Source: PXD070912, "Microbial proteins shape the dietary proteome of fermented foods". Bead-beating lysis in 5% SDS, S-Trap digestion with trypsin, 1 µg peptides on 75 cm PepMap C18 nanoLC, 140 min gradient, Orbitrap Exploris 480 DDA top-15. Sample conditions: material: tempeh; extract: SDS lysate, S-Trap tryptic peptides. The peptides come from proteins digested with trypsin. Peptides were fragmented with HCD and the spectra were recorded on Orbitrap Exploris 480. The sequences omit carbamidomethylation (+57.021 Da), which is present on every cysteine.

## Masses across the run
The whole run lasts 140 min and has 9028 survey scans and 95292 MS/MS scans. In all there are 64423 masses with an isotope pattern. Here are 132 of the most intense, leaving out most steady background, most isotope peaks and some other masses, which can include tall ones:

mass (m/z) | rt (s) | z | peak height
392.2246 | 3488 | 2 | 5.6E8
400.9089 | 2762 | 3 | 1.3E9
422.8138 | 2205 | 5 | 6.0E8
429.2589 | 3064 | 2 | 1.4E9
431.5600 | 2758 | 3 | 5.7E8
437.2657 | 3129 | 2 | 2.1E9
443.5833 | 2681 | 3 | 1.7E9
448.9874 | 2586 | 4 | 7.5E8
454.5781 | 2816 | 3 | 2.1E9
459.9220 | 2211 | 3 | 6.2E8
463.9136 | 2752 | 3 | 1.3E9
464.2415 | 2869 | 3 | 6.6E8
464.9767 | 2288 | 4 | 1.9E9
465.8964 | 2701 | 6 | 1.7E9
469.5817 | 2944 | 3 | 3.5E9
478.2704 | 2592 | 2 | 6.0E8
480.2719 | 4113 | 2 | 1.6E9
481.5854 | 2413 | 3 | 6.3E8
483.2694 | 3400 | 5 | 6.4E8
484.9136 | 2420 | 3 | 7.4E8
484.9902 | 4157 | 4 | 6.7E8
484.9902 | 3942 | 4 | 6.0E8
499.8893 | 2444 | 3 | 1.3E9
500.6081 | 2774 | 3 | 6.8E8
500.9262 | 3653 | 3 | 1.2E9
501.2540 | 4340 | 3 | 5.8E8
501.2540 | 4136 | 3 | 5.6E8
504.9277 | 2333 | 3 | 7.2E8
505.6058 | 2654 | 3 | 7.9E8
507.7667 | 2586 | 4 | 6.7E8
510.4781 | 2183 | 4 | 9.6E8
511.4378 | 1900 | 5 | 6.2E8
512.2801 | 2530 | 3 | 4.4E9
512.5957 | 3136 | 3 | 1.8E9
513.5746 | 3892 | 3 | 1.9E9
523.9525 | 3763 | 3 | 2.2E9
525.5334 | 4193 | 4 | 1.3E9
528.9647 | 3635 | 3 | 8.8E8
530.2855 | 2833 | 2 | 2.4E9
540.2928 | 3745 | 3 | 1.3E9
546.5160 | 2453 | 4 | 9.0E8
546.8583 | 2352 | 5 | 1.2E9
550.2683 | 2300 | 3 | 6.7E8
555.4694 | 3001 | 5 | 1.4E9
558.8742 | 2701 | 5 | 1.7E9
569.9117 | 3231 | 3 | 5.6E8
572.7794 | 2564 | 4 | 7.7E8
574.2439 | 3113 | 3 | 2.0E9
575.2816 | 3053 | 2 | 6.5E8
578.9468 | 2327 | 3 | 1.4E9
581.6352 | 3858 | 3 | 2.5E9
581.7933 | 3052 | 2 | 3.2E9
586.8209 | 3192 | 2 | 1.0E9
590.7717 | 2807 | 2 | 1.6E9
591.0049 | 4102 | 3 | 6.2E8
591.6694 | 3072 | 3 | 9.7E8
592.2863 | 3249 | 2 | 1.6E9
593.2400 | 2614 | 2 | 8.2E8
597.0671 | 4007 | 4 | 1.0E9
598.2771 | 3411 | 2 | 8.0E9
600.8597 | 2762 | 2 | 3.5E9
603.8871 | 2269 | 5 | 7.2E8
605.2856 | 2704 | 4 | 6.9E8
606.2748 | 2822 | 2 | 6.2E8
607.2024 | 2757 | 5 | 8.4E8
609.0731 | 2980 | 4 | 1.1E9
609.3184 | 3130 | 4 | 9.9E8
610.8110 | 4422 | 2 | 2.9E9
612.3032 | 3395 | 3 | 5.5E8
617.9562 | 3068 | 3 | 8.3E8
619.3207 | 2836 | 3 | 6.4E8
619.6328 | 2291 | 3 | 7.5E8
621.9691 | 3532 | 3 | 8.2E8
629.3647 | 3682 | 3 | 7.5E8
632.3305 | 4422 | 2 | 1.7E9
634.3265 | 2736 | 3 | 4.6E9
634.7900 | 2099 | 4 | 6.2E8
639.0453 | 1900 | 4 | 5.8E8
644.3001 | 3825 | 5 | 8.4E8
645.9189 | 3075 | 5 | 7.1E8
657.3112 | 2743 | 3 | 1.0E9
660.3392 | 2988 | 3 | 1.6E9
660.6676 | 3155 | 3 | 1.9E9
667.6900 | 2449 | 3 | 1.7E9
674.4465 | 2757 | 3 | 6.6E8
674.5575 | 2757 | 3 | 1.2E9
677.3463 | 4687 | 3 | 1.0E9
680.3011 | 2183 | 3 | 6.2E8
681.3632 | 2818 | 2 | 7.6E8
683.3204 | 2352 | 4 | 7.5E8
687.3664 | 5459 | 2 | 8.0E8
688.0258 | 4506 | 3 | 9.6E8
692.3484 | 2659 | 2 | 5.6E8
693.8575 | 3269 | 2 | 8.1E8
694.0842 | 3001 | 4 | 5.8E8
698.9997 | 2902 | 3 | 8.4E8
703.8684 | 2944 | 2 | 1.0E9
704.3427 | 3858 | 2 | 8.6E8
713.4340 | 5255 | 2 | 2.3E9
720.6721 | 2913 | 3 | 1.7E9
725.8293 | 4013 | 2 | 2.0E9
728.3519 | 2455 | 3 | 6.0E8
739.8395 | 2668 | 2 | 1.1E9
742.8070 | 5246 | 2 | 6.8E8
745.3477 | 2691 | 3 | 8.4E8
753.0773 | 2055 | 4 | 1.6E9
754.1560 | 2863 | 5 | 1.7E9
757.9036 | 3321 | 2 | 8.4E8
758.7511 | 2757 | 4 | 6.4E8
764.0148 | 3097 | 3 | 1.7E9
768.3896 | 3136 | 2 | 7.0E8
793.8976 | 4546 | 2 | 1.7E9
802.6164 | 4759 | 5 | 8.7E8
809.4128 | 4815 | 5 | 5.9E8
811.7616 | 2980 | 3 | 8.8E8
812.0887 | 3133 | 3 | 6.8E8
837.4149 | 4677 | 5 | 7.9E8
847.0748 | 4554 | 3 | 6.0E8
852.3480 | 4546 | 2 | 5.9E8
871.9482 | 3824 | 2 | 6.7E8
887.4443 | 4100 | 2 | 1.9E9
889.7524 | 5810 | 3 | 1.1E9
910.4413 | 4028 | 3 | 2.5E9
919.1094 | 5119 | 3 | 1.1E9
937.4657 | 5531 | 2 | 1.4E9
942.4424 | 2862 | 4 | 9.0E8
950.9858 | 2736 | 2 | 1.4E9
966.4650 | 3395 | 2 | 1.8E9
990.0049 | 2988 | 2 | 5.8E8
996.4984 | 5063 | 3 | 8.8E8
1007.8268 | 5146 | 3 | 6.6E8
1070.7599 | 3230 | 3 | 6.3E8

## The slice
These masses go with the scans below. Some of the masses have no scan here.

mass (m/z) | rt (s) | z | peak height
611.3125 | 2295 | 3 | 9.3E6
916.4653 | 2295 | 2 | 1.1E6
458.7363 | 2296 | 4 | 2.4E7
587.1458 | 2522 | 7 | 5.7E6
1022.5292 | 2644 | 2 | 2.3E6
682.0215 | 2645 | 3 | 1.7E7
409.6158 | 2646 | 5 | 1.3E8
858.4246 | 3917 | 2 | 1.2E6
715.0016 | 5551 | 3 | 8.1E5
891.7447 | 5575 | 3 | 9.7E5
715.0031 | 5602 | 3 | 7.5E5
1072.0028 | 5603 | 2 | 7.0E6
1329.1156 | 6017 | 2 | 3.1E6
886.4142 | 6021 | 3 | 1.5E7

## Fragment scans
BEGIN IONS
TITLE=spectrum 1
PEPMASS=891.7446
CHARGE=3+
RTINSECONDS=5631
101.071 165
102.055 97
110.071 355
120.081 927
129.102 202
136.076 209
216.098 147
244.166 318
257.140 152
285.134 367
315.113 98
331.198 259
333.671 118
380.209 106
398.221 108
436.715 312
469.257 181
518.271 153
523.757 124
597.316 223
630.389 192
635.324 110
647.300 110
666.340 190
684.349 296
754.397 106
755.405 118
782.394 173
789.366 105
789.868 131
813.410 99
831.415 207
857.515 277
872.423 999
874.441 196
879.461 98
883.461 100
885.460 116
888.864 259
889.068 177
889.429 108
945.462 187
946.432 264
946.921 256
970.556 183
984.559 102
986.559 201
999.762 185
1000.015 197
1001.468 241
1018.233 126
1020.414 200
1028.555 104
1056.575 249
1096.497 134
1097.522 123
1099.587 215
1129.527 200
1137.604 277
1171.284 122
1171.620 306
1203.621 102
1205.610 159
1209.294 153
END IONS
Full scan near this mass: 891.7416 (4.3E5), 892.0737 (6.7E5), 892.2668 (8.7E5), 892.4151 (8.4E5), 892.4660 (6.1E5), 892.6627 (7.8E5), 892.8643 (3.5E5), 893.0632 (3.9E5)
Best hit: GIFGM[Oxidation]IFPGCPSTYQEPQESQQR (confidence 0.90)
Ions assigned: 101.071 [imm(Q)], 102.055 [imm(E)], 120.081 [imm(F)], 136.076 [imm(Y)], 315.113 [int. PGC], 436.715 [y7++], 518.271 [y4], 635.324 [b6], 754.397 [a7], 782.394 [b7], 789.366 [y13++], 789.868 [y13++ M+1], 872.423 [y7], 1001.468 [y8], 1096.497 [b10], 1129.527 [y9]

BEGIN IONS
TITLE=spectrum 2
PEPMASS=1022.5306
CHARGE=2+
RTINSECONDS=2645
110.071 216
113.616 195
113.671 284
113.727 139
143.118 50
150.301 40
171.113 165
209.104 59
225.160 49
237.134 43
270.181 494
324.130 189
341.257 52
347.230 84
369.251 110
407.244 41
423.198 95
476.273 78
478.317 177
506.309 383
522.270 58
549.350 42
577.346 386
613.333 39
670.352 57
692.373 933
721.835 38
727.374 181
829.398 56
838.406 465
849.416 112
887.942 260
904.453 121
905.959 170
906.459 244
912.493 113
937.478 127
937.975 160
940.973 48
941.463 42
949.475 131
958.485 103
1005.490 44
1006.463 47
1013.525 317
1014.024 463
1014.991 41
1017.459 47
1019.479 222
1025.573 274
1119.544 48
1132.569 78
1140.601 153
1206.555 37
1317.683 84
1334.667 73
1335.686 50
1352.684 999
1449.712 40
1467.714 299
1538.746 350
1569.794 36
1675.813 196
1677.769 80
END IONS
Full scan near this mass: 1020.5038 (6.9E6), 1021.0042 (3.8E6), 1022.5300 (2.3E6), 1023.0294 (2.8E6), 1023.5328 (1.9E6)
Best hit: AVVVHADPDDLGKGGHELSK (confidence 0.99)
Ions assigned: 110.071 [imm(H)], 143.118 [a2], 171.113 [b2], 209.104 [int. HA], 237.134 [int. VH], 270.181 [b3], 324.130 [int. HAD], 341.257 [a4], 347.230 [y3], 369.251 [b4], 407.244 [int. VVHA], 423.198 [int. VHAD], 476.273 [y4], 478.317 [a5], 506.309 [b5], 549.350 [a6], 577.346 [b6], 613.333 [y5], 670.352 [y6], 692.373 [b7], 727.374 [y7], 829.398 [y16-H2O++], 838.406 [y16++], 849.416 [b17++], 887.942 [y17++], 904.453 [b9], 905.959 [b18++], 906.459 [b18++ M+1], 912.493 [y9], 937.478 [y18++], 937.975 [y18++ M+1], 949.475 [b19++], 1013.525 [precursor-H2O++], 1014.024 [precursor-NH3++], 1019.479 [b10], 1025.573 [y10], 1132.569 [b11], 1140.601 [y11], 1317.683 [b13], 1334.667 [y13-H2O], 1352.684 [y13], 1449.712 [y14-H2O], 1467.714 [y14], 1538.746 [y15], 1675.813 [y16]

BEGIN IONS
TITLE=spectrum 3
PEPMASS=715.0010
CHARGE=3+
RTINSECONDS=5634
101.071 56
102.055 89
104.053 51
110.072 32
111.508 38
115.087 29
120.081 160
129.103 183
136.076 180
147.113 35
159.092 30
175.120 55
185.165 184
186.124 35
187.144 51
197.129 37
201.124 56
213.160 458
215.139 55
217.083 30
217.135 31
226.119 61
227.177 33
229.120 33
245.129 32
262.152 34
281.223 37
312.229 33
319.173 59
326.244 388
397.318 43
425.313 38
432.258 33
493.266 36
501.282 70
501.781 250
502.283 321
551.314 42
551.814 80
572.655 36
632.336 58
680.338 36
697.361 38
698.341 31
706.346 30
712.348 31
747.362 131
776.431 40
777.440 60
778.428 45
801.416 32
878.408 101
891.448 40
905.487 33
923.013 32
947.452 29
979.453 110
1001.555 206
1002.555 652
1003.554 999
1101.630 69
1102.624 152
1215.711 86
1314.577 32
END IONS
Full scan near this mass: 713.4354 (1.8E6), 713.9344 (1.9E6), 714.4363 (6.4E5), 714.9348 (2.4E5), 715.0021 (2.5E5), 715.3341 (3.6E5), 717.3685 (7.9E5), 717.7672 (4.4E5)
Best hit: ITADSLDLDGYTMDEALGSR (confidence 0.99)
Ions assigned: 102.055 [imm(E)], 104.053 [imm(M)], 136.076 [imm(Y)], 175.120 [y1], 187.144 [a2], 197.129 [b2-H2O], 215.139 [b2], 262.152 [y2], 319.173 [y3], 432.258 [y4], 632.336 [y6], 698.341 [b7-H2O], 747.362 [y7], 878.408 [y8], 979.453 [y9], 1314.577 [y12]

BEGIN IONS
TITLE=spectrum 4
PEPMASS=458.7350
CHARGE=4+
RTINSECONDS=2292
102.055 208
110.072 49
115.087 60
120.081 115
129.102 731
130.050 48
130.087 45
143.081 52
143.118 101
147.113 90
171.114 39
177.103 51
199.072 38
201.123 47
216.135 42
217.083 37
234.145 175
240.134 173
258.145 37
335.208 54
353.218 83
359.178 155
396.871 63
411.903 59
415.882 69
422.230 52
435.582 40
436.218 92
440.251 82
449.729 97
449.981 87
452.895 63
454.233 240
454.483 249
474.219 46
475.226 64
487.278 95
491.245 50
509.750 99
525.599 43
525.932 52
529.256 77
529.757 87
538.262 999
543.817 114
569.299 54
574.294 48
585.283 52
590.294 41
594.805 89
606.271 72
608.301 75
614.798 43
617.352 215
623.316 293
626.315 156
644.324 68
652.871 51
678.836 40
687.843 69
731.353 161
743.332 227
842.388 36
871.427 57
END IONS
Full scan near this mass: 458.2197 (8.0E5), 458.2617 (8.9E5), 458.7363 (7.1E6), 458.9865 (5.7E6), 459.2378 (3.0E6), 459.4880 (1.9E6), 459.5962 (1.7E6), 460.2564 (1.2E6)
Best hit: EKLSEGLGFKHDQESK (confidence 0.99)
Ions assigned: 102.055 [a1], 110.072 [imm(H)], 120.081 [imm(F)], 129.102 [y1-H2O], 130.087 [y1-NH3], 143.118 [int. GL-CO], 147.113 [y1], 171.114 [int. GL], 199.072 [int. SE-H2O], 201.123 [int. LS], 216.135 [y2-H2O], 217.083 [int. SE], 234.145 [y2], 240.134 [b2-H2O], 258.145 [b2], 353.218 [b3-H2O], 359.178 [y9+++], 396.871 [y10+++], 415.882 [y11+++], 436.218 [y7++], 440.251 [b4-H2O], 454.233 [precursor-H2O++++], 454.483 [precursor-NH3++++], 474.219 [y4-NH3], 491.245 [y4], 509.750 [y8++], 525.599 [y14+++], 525.932 [y14+++ M+1], 529.256 [y9-H2O++], 529.757 [y9-H2O++ M+1], 538.262 [y9++], 569.299 [b5-H2O], 594.805 [y10++], 606.271 [y5], 614.798 [y11-NH3++], 623.316 [y11++], 626.315 [b6-H2O], 644.324 [b6], 678.836 [y12-H2O++], 687.843 [y12++], 731.353 [y13++], 743.332 [y6], 871.427 [y7]

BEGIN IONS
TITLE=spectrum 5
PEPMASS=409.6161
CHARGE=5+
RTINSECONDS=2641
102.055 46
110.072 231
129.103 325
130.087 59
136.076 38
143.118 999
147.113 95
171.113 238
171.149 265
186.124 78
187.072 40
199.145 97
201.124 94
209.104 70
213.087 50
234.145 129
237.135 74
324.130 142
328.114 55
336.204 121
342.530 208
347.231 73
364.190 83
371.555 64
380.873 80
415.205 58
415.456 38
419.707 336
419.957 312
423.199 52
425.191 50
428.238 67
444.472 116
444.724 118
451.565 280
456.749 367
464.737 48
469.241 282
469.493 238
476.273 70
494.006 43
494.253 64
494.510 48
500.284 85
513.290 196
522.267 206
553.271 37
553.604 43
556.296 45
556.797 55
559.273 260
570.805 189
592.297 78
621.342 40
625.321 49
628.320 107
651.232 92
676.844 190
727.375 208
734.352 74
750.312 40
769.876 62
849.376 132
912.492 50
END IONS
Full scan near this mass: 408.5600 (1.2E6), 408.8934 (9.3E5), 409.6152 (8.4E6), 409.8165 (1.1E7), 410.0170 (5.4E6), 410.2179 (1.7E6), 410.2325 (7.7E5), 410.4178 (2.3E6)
Same neutral mass as scan 2, at another charge and at about the same time. Recurring here: that scan's b2, y3, y4, y7 and y9.
Best hit: AVVVHADPDDLGKGGHELSK (confidence 0.99)
Ions assigned: 102.055 [imm(E)], 110.072 [imm(H)], 129.103 [y1-H2O], 130.087 [y1-NH3], 143.118 [a2], 147.113 [y1], 171.113 [b2], 171.149 [int. VV-CO], 186.124 [int. GK], 187.072 [int. AD], 199.145 [int. VV], 201.124 [int. LS], 209.104 [int. HA], 213.087 [int. DP], 234.145 [y2], 237.135 [int. VH], 324.130 [int. HAD], 328.114 [int. DPD], 336.204 [int. VVH], 342.530 [y10+++], 347.231 [y3], 364.190 [y7++], 380.873 [y11+++], 423.199 [int. VHAD], 428.238 [y8++], 451.565 [y13+++], 456.749 [y9++], 476.273 [y4], 513.290 [y10++], 559.273 [y16+++], 570.805 [y11++], 592.297 [y17+++], 625.321 [y18+++], 628.320 [y12++], 676.844 [y13++], 727.375 [y7], 734.352 [y14++], 769.876 [y15++], 912.492 [y9]

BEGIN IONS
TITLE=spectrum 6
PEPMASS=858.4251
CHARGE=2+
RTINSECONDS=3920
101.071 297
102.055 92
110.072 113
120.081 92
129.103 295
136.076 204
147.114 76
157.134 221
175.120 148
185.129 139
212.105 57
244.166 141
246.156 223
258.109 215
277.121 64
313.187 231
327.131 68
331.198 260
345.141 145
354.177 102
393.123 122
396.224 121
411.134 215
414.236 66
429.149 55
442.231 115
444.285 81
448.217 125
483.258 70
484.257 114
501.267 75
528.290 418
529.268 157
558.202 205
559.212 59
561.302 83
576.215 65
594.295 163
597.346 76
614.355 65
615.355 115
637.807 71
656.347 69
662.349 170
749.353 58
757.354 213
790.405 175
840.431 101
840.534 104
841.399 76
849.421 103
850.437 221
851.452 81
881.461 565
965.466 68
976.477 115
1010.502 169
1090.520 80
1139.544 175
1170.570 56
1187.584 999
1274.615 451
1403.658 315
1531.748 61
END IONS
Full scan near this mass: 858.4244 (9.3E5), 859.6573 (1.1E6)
Best hit: AIQESPNWQTLSDAR (confidence 0.99)
Ions assigned: 101.071 [imm(Q)], 102.055 [imm(E)], 157.134 [a2], 175.120 [y1], 185.129 [b2], 212.105 [int. PN], 246.156 [y2], 258.109 [int. QE], 313.187 [b3], 327.131 [int. QES-H2O], 345.141 [int. QES], 414.236 [a4], 442.231 [b4], 448.217 [y4], 501.267 [a5], 529.268 [b5], 561.302 [y5], 594.295 [y10++], 637.807 [y11++], 662.349 [y6], 757.354 [y13-H2O++], 790.405 [y7], 849.421 [precursor-H2O++], 976.477 [y8], 1090.520 [y9], 1170.570 [y10-NH3], 1187.584 [y10], 1274.615 [y11], 1403.658 [y12]

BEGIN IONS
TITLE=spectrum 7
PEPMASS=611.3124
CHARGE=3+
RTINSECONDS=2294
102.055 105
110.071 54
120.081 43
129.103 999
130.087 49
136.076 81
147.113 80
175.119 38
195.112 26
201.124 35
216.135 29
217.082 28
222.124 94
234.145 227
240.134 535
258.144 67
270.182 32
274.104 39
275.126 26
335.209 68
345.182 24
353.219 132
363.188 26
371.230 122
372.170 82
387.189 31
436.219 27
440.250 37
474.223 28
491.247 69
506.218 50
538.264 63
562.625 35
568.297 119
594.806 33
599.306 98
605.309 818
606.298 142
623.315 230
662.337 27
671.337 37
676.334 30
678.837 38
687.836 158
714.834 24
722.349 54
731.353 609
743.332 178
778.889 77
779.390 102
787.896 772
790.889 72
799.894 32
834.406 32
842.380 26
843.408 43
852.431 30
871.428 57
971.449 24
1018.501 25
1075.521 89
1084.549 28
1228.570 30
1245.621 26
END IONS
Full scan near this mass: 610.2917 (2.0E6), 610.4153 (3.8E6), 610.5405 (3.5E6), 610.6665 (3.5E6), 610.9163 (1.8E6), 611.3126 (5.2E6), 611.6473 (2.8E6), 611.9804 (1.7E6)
The same neutral mass as scan 4, at another charge and at about the same time. The peaks in common include scan 4's y6, y7, y7++, y9++, y10++, y11++, y12++ and y13++.
Best hit: EKLSEGLGFKHDQESK (confidence 0.99)
Ions assigned: 102.055 [a1], 110.071 [imm(H)], 120.081 [imm(F)], 129.103 [y1-H2O], 130.087 [y1-NH3], 147.113 [y1], 201.124 [int. LS], 216.135 [y2-H2O], 217.082 [int. SE], 234.145 [y2], 240.134 [b2-H2O], 258.144 [b2], 274.104 [int. SEG], 345.182 [y3-H2O], 353.219 [b3-H2O], 363.188 [y3], 371.230 [b3], 372.170 [y6++], 387.189 [int. LSEG], 436.219 [y7++], 440.250 [b4-H2O], 474.223 [y4-NH3], 491.247 [y4], 538.264 [y9++], 568.297 [y15+++], 594.806 [y10++], 605.309 [precursor-H2O+++], 623.315 [y11++], 662.337 [b12-H2O++], 678.837 [y12-H2O++], 687.836 [y12++], 722.349 [y13-H2O++], 731.353 [y13++], 743.332 [y6], 778.889 [y14-H2O++], 779.390 [y14-H2O++ M+1], 787.896 [y14++], 790.889 [b14-H2O++], 799.894 [b14++], 834.406 [b15-H2O++], 843.408 [b15++], 871.428 [y7], 1018.501 [y8], 1075.521 [y9], 1245.621 [y11]

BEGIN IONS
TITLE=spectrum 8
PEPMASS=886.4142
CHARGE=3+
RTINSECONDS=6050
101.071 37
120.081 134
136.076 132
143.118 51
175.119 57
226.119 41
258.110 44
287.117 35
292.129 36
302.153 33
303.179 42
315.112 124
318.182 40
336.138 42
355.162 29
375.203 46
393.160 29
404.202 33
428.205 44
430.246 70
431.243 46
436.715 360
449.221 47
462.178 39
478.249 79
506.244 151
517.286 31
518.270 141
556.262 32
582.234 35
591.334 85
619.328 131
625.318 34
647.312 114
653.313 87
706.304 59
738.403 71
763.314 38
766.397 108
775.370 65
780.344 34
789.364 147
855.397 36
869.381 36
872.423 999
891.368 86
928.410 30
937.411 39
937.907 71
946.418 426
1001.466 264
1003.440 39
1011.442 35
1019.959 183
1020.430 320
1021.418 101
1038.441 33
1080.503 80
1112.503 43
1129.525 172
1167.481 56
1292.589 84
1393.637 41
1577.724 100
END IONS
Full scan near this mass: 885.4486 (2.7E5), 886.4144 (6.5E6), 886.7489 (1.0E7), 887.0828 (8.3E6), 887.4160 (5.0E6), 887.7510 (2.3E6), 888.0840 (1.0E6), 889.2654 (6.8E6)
Compared with scan 1, the neutral mass is about 15.99 Da lighter. Recurring here: that scan's y4, y7, y7++, y8, y9 and y13++. Moved by the same mass: scan 1's b6 to 619.328, b7 to 766.397, b10 to 1080.503.
Best hit: GIFGMIFPGCPSTYQEPQESQQR (confidence 0.99)
Ions assigned: 101.071 [imm(Q)], 120.081 [imm(F)], 136.076 [imm(Y)], 143.118 [a2], 175.119 [y1], 226.119 [int. PQ], 258.110 [int. QE], 292.129 [int. YQ], 302.153 [int. GMI], 303.179 [y2], 315.112 [int. PGC], 318.182 [b3], 336.138 [int. FGM], 355.162 [int. QEP], 375.203 [b4], 428.205 [y7-NH3++], 436.715 [y7++], 449.221 [int. IFGM], 462.178 [int. FPGC], 478.249 [a5], 506.244 [b5], 518.270 [y4], 556.262 [y9-H2O++], 591.334 [a6], 619.328 [b6], 647.312 [y5], 706.304 [int. PSTYQE], 738.403 [a7], 766.397 [b7], 775.370 [y6], 789.364 [y13++], 855.397 [y7-NH3], 869.381 [y14++], 872.423 [y7], 937.411 [y16-H2O++], 937.907 [y16-NH3++], 946.418 [y16++], 1001.466 [y8], 1011.442 [y17-NH3++], 1019.959 [y17++], 1080.503 [b10], 1112.503 [y9-NH3], 1129.525 [y9], 1292.589 [y10], 1393.637 [y11], 1577.724 [y13]

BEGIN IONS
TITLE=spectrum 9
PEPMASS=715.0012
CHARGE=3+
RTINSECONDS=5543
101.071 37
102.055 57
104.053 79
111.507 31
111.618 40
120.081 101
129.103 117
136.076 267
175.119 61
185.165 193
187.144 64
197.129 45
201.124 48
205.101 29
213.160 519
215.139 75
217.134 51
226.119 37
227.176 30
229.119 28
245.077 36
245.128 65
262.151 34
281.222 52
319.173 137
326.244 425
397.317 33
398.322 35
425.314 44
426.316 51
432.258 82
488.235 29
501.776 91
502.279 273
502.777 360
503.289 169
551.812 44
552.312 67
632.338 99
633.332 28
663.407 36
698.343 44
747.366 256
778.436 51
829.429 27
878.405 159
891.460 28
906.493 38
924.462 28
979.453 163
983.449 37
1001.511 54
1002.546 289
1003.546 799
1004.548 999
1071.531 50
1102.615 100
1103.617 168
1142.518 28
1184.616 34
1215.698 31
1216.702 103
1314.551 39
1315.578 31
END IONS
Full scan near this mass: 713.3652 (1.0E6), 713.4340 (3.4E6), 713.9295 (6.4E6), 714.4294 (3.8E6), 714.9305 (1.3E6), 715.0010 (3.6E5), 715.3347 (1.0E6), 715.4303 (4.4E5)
The same precursor as scan 3, but 2 min earlier. Recurring here: that scan's y1, y2, y3, y4, y6, y7, y8 and y9.
Best hit: ITADSLDLDGYTMDEALGSR (confidence 0.99)
Ions assigned: 102.055 [imm(E)], 104.053 [imm(M)], 136.076 [imm(Y)], 175.119 [y1], 187.144 [a2], 197.129 [b2-H2O], 215.139 [b2], 245.128 [y2-NH3], 262.151 [y2], 319.173 [y3], 432.258 [y4], 488.235 [b5], 632.338 [y6], 698.343 [b7-H2O], 747.366 [y7], 829.429 [b8], 878.405 [y8], 979.453 [y9], 1142.518 [y10]

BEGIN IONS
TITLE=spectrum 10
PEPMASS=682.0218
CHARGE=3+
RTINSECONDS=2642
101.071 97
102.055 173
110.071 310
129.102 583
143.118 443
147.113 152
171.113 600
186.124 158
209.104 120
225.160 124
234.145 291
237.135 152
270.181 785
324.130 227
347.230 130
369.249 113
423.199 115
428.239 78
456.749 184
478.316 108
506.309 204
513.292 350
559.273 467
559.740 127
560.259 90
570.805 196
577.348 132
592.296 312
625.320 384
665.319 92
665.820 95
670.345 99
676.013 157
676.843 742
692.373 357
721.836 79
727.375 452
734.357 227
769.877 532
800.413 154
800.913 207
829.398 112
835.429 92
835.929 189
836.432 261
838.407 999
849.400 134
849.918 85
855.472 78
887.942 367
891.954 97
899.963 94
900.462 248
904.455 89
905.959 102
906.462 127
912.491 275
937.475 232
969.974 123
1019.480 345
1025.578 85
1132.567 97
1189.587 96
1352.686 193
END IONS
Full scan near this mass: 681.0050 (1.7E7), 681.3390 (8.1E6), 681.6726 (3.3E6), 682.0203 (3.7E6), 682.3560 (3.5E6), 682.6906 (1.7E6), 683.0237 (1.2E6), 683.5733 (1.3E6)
Same neutral mass as scan 5, at another charge and at about the same time. The peaks in common include that scan's y9++, y10++, y11++, y13++, y14++, y15++, y17+++ and y18+++.
Best hit: AVVVHADPDDLGKGGHELSK (confidence 0.99)
Ions assigned: 102.055 [imm(E)], 110.071 [imm(H)], 129.102 [y1-H2O], 143.118 [a2], 147.113 [y1], 171.113 [b2], 186.124 [int. GK], 209.104 [int. HA], 234.145 [y2], 237.135 [int. VH], 270.181 [b3], 324.130 [int. HAD], 347.230 [y3], 369.249 [b4], 423.199 [int. VHAD], 428.239 [y8++], 456.749 [y9++], 478.316 [a5], 506.309 [b5], 513.292 [y10++], 570.805 [y11++], 577.348 [b6], 592.296 [y17+++], 625.320 [y18+++], 676.013 [precursor-H2O+++], 676.843 [y13++], 692.373 [b7], 727.375 [y7], 734.357 [y14++], 769.877 [y15++], 829.398 [y16-H2O++], 838.407 [y16++], 855.472 [y8], 887.942 [y17++], 904.455 [b9], 905.959 [b18++], 906.462 [b18++ M+1], 912.491 [y9], 937.475 [y18++], 1019.480 [b10], 1025.578 [y10], 1132.567 [b11], 1189.587 [b12], 1352.686 [y13]

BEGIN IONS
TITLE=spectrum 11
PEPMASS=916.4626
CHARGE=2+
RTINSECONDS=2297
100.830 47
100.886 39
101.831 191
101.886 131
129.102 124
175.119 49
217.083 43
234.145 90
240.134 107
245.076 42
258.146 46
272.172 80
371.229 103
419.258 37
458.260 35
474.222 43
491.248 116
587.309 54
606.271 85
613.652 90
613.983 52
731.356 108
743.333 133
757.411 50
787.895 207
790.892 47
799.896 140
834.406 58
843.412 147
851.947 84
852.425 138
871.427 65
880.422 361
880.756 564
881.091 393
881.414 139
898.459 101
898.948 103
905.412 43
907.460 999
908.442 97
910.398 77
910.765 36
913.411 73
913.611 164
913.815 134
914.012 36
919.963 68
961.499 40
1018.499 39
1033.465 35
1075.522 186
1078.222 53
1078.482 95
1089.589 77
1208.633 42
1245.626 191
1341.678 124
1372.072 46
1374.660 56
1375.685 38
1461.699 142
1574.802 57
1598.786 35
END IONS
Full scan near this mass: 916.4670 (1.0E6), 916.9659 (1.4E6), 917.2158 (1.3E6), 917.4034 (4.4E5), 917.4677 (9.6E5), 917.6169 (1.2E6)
The same neutral mass as scan 4, at another charge and at about the same time. Shared peaks include that scan's b2, y2, y4, y5, y6, y7 and y13++.
Best hit: EKLSEGLGFKHDQESK (confidence 0.99)
Ions assigned: 129.102 [y1-H2O], 217.083 [int. SE], 234.145 [y2], 240.134 [b2-H2O], 258.146 [b2], 371.229 [b3], 458.260 [b4], 474.222 [y4-NH3], 491.248 [y4], 587.309 [b5], 606.271 [y5], 731.356 [y13++], 743.333 [y6], 757.411 [b7], 787.895 [y14++], 790.892 [b14-H2O++], 799.896 [b14++], 834.406 [b15-H2O++], 843.412 [b15++], 851.947 [y15++], 871.427 [y7], 907.460 [precursor-H2O++], 961.499 [b9], 1018.499 [y8], 1075.522 [y9], 1089.589 [b10], 1208.633 [b11-H2O], 1245.626 [y11], 1341.678 [b12], 1374.660 [y12], 1461.699 [y13], 1574.802 [y14], 1598.786 [b14]

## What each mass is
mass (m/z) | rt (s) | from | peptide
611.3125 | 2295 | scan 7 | EKLSEGLGFKHDQESK
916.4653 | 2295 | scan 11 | EKLSEGLGFKHDQESK
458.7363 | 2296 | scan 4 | EKLSEGLGFKHDQESK
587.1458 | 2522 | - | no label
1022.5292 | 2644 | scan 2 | AVVVHADPDDLGKGGHELSK
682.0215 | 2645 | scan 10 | AVVVHADPDDLGKGGHELSK
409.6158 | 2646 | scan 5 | AVVVHADPDDLGKGGHELSK
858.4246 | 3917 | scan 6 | AIQESPNWQTLSDAR
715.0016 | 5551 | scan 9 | ITADSLDLDGYTMDEALGSR
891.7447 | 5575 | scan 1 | GIFGM[Oxidation]IFPGCPSTYQEPQESQQR
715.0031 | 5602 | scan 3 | ITADSLDLDGYTMDEALGSR
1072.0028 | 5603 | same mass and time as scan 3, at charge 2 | ITADSLDLDGYTMDEALGSR
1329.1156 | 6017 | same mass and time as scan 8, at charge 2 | GIFGMIFPGCPSTYQEPQESQQR
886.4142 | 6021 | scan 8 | GIFGMIFPGCPSTYQEPQESQQR